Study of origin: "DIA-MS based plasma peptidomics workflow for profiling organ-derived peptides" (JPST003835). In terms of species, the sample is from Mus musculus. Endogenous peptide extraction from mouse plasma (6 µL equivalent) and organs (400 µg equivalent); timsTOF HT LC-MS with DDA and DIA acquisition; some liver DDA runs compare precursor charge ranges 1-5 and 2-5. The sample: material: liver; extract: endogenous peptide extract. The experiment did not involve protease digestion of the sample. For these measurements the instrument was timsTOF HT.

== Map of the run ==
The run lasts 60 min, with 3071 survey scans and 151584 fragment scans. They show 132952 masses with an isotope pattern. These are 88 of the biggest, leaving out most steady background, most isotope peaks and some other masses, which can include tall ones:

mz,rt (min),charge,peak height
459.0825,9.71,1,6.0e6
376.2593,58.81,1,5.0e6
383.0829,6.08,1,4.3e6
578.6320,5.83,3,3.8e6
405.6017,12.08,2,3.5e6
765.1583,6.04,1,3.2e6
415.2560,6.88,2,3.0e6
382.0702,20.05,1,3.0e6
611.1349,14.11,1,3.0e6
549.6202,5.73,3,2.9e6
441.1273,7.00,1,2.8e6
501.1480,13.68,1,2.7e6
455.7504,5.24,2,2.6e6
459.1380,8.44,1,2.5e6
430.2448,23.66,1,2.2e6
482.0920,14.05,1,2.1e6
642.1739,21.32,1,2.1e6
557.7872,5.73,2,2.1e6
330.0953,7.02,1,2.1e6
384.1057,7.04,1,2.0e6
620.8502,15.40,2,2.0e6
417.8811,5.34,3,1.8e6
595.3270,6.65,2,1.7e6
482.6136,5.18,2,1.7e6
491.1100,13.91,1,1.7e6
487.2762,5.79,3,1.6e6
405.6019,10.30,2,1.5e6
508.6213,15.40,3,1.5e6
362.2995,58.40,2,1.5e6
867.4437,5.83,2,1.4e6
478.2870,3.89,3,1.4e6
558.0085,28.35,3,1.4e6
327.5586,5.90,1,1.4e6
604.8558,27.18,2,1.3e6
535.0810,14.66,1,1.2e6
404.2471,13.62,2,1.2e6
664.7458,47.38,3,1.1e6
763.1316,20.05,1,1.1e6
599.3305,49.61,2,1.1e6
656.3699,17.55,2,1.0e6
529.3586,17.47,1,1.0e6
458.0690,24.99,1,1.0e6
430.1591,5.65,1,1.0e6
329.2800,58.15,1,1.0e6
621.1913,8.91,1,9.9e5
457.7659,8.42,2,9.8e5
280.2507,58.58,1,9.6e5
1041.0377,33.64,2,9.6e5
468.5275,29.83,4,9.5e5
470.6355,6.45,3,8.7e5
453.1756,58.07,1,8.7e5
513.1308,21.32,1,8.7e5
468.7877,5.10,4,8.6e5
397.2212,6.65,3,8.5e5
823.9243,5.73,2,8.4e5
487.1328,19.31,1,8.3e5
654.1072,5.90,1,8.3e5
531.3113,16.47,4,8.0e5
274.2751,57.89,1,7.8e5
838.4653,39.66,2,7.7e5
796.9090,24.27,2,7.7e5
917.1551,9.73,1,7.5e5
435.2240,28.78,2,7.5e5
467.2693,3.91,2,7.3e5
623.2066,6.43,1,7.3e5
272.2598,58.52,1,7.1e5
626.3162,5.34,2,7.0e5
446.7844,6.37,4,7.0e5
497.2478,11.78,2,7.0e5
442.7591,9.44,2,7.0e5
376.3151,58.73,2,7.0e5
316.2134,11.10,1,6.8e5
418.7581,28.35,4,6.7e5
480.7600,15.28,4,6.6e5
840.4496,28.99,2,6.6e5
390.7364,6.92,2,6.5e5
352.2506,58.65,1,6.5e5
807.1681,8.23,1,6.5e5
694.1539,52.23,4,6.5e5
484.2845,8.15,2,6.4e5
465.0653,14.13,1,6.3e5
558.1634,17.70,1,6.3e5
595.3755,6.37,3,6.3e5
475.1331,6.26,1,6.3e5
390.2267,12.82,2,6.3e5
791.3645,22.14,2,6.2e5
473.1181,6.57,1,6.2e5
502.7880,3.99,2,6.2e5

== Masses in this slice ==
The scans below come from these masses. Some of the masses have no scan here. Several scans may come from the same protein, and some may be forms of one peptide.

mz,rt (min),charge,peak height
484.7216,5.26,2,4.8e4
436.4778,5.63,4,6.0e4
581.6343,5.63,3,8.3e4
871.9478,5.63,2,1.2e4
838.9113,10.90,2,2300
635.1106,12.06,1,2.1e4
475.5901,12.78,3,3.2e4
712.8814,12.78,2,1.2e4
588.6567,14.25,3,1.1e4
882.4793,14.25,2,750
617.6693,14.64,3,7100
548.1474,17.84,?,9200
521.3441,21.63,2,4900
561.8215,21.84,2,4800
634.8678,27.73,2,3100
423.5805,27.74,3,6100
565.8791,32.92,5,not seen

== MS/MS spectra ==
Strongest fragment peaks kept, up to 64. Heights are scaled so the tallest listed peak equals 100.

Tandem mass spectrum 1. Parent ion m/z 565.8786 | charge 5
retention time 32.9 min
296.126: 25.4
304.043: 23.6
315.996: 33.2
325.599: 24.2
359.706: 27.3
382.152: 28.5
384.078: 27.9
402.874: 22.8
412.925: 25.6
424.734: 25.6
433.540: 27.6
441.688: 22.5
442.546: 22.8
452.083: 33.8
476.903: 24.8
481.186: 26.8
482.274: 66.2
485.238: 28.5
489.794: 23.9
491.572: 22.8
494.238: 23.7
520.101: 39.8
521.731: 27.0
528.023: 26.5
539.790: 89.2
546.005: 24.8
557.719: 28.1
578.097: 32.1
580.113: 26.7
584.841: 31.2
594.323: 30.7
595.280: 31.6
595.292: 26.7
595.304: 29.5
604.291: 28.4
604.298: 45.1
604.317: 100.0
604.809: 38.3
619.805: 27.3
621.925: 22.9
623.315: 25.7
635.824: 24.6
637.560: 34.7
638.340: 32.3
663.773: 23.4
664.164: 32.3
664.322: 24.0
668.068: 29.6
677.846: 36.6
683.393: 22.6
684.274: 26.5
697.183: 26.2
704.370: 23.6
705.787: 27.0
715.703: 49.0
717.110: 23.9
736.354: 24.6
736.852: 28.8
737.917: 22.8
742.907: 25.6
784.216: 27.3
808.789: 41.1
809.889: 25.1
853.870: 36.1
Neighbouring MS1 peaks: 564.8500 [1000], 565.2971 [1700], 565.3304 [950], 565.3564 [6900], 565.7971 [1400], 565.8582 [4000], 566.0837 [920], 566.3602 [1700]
Peak labels:
ion	m/z
y8++	482.274
y9++	539.790
y10-H2O++	595.304
y11++	677.846
b13++	736.354
b13++ isotope	736.852
b14++	809.889
Match: GVHDASDKRFQETFEDVFSDRALR (60%)

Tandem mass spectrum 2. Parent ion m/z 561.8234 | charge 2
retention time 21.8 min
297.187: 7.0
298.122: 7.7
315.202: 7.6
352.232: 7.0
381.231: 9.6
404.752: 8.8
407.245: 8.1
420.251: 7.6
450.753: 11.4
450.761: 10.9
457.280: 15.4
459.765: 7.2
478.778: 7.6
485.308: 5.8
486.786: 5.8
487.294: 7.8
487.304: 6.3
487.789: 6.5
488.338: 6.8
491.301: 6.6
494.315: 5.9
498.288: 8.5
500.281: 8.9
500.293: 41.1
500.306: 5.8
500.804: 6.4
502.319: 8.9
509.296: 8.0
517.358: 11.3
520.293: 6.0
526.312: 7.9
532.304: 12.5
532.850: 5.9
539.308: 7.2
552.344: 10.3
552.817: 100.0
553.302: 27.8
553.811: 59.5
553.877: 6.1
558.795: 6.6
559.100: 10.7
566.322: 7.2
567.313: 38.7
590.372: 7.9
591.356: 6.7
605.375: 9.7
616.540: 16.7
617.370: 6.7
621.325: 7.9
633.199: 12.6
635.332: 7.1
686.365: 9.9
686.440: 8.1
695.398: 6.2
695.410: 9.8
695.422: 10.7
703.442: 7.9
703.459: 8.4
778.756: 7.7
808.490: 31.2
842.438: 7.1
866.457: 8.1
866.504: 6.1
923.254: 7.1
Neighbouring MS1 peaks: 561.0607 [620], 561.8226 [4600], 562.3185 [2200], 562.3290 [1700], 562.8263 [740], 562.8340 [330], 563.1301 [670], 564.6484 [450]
Peak labels:
ion	m/z
b2-NH3	298.122
internal KSV	315.202
y7++	404.752
b6-H2O++	407.245
y4	420.251
b7-H2O++	450.761
b7++	459.765
internal KFKS	491.301
b8-H2O++	500.293
b8++	509.296
b4-NH3	539.308
precursor-H2O++	552.817
precursor-NH3++	553.302
y5	567.313
b5-NH3	686.365
y6	695.410
y7	808.490
Match: QWIKFKSVS (99%)

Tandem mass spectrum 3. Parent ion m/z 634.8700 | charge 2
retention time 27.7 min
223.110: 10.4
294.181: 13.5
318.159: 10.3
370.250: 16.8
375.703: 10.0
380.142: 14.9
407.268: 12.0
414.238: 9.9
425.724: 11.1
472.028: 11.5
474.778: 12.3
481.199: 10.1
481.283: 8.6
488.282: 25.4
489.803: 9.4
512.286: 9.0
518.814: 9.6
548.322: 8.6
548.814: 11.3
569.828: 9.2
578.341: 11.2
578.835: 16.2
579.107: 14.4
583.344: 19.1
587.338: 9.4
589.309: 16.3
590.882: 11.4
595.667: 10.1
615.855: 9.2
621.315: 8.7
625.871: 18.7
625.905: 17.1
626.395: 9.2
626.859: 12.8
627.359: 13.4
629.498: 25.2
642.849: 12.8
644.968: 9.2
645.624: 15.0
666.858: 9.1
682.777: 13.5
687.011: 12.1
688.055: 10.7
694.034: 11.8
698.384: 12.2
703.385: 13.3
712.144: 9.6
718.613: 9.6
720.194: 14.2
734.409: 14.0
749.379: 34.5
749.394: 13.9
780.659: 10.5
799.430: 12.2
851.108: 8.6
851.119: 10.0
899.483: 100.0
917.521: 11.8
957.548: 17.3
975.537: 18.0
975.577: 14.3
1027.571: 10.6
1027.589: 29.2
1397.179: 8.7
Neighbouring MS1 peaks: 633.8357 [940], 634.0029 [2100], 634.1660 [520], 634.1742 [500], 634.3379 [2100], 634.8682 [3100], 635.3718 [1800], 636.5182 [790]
Peak labels:
ion	m/z
y2	294.181
b3	370.250
internal TYD	380.142
y3	407.268
b8++	488.282
y9-NH3++	569.828
y9++	578.341
precursor-H2O++	625.871
b6	749.379
y7	899.483
b8-H2O	957.548
b8	975.537
y8	1027.589
Match: [Acetyl]-AKKTYDLLFK (99%)

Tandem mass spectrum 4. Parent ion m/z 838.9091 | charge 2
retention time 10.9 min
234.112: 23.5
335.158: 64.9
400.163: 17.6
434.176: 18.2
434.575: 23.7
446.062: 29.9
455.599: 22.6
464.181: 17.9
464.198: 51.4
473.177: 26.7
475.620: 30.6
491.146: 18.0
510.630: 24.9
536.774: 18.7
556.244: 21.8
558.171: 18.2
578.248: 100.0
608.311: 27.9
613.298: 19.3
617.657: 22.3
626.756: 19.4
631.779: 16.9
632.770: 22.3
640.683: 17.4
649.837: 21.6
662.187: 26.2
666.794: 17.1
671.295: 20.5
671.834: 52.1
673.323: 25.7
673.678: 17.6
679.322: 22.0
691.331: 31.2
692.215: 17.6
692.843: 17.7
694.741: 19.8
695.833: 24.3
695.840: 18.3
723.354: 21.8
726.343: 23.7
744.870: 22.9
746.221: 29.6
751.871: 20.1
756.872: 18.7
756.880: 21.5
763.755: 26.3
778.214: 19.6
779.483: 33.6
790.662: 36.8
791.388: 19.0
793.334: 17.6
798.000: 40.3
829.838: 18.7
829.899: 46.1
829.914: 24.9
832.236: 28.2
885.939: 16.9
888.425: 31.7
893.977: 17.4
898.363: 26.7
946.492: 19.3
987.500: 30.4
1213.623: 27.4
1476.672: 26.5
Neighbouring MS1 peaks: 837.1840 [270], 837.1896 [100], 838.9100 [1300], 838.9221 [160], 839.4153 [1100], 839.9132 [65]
Peak labels:
ion	m/z
y2	234.112
y3	335.158
y4	464.198
y5	578.248
b12++	671.834
y6-H2O	673.323
y6	691.331
b14-H2O++	756.872
precursor-H2O++	829.899
b11	1213.623
y13	1476.672
Match: TVETRDGQVINETSQ (90%)

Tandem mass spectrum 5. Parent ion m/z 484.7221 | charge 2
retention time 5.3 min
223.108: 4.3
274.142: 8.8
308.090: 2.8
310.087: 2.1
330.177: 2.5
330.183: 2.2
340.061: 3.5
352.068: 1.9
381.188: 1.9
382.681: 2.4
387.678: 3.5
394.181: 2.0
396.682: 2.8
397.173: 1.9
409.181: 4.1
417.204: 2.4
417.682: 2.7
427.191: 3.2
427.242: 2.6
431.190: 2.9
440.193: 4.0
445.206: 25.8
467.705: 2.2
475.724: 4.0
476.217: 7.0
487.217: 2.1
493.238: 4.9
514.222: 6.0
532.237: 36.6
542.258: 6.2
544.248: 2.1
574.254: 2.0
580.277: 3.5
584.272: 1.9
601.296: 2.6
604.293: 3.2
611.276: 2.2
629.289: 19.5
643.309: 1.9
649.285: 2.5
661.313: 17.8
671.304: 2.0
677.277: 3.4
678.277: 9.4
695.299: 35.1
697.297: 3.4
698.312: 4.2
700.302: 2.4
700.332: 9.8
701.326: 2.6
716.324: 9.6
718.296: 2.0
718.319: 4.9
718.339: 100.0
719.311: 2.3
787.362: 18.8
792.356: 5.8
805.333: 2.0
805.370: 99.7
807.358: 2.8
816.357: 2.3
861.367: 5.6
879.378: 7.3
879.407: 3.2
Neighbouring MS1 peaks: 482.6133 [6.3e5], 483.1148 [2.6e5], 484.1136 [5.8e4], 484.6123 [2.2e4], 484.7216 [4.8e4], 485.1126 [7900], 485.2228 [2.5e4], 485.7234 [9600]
Peak labels:
ion	m/z
a2	223.108
y3	274.142
internal SGGK	330.177
b8-H2O++	387.678
y9-H2O++	394.181
b8++	396.682
b9-H2O++	431.190
b9++	440.193
precursor-H2O++	475.724
b5-NH3	476.217
b5	493.238
b6	580.277
y6	604.293
y7-H2O	643.309
y7	661.313
b7-H2O	677.277
b7-NH3	678.277
b7	695.299
y8-H2O	700.332
y8	718.339
y9-H2O	787.362
b8	792.356
y9	805.370
b9-H2O	861.367
b9	879.378
Match: YSGGKSDPSA (99%)

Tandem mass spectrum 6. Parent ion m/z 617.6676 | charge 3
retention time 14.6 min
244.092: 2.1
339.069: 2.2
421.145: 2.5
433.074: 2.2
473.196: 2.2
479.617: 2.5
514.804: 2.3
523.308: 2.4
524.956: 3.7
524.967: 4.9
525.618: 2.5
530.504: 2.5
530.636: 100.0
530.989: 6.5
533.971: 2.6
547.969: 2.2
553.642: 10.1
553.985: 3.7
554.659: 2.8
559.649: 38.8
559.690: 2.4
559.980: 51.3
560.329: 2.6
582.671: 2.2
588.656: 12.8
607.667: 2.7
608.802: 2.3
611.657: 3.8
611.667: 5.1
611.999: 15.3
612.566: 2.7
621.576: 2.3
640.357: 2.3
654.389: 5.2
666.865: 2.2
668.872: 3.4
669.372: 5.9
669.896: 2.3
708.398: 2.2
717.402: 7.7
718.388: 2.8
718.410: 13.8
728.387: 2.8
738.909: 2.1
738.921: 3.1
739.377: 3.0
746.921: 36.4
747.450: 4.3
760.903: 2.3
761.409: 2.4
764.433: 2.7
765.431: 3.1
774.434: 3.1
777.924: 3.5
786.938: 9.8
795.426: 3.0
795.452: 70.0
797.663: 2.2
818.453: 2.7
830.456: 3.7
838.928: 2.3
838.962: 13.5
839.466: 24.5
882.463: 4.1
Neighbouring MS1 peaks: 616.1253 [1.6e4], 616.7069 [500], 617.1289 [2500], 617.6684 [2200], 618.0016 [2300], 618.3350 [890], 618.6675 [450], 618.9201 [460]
Peak labels:
ion	m/z
b3-H2O	244.092
b6	473.196
y9-NH3++	514.804
y9++	523.308
y15+++	530.636
y17+++	588.656
precursor-H2O+++	611.667
precursor-NH3+++	611.999
y11++	654.389
y13++	718.410
y14++	746.921
y15-NH3++	786.938
y15++	795.452
y16-NH3++	830.456
b17++	838.928
y16++	838.962
y16++ isotope	839.466
y17++	882.463
Match: SSSPGGAYVTRSSAVRLR (99%)

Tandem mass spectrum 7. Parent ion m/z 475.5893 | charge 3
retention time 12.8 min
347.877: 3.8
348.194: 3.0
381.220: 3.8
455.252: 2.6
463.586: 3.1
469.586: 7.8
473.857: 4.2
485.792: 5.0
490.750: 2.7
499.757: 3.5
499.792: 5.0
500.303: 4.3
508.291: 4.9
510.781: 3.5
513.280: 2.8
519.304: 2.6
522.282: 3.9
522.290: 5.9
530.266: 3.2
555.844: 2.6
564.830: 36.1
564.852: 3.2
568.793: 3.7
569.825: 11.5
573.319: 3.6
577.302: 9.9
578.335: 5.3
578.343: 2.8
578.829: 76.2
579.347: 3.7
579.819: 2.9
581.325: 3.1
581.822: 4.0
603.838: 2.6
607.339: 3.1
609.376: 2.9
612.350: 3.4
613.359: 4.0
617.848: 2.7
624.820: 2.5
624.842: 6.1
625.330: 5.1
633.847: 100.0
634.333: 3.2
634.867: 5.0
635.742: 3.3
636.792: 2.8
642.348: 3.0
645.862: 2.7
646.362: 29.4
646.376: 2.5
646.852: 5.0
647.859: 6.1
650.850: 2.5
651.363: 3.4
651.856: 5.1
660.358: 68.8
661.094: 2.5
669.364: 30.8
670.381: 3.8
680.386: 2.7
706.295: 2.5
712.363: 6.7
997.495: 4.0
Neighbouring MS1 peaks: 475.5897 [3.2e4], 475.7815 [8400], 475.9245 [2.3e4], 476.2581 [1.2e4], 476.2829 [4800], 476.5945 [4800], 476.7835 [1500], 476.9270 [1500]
Peak labels:
ion	m/z
b7-H2O++	348.194
precursor-H2O+++	469.586
b5-NH3	508.291
b10-H2O++	513.280
b10++	522.282
y10-NH3++	568.793
b11-H2O++	569.825
y10++	577.302
b11++	578.829
b6	612.350
y11-H2O++	624.842
y5	625.330
y11++	633.847
b12++	660.358
y12++	669.364
y6	712.363
y9	997.495
Match: SALRPSTSRSLYS (99%)

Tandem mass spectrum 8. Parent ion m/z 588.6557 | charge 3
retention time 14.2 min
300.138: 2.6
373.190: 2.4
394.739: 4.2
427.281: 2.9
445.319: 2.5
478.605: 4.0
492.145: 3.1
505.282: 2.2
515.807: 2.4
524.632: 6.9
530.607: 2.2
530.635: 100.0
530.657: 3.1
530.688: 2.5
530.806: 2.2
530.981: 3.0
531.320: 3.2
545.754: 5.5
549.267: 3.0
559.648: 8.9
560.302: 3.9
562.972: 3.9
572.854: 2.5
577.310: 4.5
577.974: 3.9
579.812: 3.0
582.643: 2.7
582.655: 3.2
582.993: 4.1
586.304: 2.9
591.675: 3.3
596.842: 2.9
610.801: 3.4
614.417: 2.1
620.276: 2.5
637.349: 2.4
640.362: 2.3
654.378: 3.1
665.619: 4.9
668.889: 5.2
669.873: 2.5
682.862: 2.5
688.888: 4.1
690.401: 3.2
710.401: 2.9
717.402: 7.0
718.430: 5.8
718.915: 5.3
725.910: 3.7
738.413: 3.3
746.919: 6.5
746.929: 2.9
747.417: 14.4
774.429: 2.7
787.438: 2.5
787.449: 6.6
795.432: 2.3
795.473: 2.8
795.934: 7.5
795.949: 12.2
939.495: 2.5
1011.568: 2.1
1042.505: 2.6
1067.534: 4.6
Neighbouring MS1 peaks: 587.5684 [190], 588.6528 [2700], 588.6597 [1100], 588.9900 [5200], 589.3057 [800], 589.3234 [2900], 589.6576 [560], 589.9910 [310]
Compared with scan 6, the neutral mass is about 87.04 Da lighter. Shared peaks include that scan's y11++, y14++ and y15+++. Moved by the same mass, divided by the ion's charge: scan 6's y17+++ to 559.648 (y16+++ here).
Peak labels:
ion	m/z
y7++	394.739
y3-NH3	427.281
y15+++	530.635
y16+++	559.648
y10++	572.854
precursor-H2O+++	582.655
precursor-NH3+++	582.993
y5	614.417
b7	620.276
y11++	654.378
y14-NH3++	738.413
y14++	746.919
b16++	795.432
Match: SSPGGAYVTRSSAVRLR (90%)

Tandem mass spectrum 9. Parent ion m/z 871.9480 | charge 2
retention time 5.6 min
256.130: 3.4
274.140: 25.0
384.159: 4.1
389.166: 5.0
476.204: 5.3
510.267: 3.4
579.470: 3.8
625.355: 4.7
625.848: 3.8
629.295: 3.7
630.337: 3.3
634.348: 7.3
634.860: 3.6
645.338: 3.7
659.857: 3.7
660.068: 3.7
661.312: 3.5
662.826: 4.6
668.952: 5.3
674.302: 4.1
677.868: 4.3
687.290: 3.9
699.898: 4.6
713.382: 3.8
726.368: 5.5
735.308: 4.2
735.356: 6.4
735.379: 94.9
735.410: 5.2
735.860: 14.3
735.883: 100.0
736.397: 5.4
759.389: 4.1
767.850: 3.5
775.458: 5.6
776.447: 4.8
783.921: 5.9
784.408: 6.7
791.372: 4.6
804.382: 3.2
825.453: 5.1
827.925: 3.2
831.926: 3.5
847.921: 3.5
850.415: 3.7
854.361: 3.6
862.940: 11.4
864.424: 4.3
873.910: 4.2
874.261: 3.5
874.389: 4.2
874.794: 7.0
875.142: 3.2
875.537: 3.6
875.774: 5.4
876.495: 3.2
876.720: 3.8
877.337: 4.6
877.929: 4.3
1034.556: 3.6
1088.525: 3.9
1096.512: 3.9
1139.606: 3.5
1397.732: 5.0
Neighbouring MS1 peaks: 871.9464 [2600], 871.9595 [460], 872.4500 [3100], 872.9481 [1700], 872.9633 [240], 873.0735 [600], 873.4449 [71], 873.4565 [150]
Peak labels:
ion	m/z
y3-H2O	256.130
y3	274.140
y4	389.166
y5	476.204
b12-H2O++	625.355
b12-NH3++	625.848
b6-NH3	630.337
b12++	634.348
y7	661.312
b13++	677.868
b14-H2O++	726.368
b14++	735.379
b14++ isotope	735.883
b7	775.458
precursor-H2O++	862.940
y11	1096.512
b11	1139.606
Match: SGFRKAKYSGGKSDPSA (90%)

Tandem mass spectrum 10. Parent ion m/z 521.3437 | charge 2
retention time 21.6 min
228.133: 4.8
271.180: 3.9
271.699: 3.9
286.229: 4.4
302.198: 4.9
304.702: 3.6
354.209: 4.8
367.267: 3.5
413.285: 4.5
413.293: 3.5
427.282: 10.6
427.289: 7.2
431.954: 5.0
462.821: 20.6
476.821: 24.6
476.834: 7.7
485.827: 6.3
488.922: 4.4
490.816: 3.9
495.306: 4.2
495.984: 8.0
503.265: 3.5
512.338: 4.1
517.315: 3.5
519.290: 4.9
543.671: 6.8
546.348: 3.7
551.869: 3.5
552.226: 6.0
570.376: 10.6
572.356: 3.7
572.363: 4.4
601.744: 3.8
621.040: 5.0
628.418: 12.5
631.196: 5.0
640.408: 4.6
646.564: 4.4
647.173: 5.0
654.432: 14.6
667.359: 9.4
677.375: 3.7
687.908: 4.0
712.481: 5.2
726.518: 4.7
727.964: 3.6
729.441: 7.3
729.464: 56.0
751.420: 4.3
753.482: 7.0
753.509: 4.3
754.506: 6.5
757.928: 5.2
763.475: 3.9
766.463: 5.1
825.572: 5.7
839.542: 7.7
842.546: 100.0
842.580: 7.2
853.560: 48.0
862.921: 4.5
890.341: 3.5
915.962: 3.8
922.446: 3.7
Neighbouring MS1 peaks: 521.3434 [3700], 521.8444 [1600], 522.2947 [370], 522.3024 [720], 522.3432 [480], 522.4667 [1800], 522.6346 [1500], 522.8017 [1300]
Peak labels:
ion	m/z
b8++	427.282
b9++	476.821
y9++	485.827
precursor-H2O++	512.338
b5	570.376
y6	628.418
y7	729.464
a8	825.572
y8	842.546
b8	853.560
Match: AKITRLGLVA (99%)

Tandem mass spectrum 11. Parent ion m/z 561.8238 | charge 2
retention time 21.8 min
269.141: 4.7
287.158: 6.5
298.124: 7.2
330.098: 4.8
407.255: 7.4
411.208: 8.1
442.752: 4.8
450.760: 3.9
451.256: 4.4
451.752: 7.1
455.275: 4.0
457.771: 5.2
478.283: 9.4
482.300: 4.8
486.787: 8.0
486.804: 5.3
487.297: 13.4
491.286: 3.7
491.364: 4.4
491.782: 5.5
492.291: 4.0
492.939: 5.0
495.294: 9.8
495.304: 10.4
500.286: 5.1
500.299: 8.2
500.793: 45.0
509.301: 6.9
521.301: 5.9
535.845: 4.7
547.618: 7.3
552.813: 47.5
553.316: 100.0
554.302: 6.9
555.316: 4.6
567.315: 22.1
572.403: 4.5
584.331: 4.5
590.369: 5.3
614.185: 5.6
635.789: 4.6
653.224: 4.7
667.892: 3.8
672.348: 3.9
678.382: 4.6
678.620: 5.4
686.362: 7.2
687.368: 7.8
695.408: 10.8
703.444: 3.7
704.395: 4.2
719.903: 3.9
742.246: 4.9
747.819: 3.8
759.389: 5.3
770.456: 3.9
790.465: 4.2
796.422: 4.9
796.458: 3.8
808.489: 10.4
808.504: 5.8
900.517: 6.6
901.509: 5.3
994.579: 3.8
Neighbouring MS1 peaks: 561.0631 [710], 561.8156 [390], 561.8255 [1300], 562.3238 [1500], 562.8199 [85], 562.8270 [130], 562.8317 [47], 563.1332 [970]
The same precursor as scan 2 and at about the same time. Shared peaks include that scan's b8++, y5, y6 and y7.
Peak labels:
ion	m/z
b2-NH3	298.124
b3-NH3	411.208
b7-H2O++	450.760
b7-NH3++	451.256
b8-H2O++	500.286
b8-NH3++	500.793
b8++	509.301
precursor-H2O++	552.813
precursor-NH3++	553.316
y5	567.315
y6-NH3	678.382
b5-NH3	686.362
y6	695.408
y7	808.489
b7-H2O	900.517
b7-NH3	901.509
y8	994.579
Match: QWIKFKSVS (99%)

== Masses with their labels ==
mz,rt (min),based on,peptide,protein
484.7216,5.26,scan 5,YSGGKSDPSA,Gclc
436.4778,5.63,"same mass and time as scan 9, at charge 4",SGFRKAKYSGGKSDPSA,Gclc
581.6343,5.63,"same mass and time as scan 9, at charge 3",SGFRKAKYSGGKSDPSA,Gclc
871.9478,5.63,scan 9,SGFRKAKYSGGKSDPSA,Gclc
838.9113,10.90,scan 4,TVETRDGQVINETSQ,Vim
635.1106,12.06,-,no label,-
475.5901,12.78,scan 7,SALRPSTSRSLYS,Vim
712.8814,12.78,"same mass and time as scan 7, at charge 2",SALRPSTSRSLYS,Vim
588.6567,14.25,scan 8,SSPGGAYVTRSSAVRLR,Vim
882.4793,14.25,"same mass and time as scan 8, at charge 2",SSPGGAYVTRSSAVRLR,Vim
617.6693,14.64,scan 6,SSSPGGAYVTRSSAVRLR,Vim
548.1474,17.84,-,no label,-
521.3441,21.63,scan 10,AKITRLGLVA,Sntb1
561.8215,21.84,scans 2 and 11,QWIKFKSVS,Pdha1
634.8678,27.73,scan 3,[Acetyl]-AKKTYDLLFK,Rab10
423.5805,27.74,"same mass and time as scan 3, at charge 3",[Acetyl]-AKKTYDLLFK,Rab10
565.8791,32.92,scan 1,GVHDASDKRFQETFEDVFSDRALR (uncertain),"Acp5, if the peptide is right"

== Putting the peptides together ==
- Scans 4, 6, 7 and 8: 4 peptides of Vimentin (Vim, P20152). These scans cover residues 42-71 and 446-460 of its 466 residues.
- Scans 5 and 9: 2 peptides of Glutamate--cysteine ligase catalytic subunit (Gclc, P97494). These scans cover residues 621-637 of its 637 residues.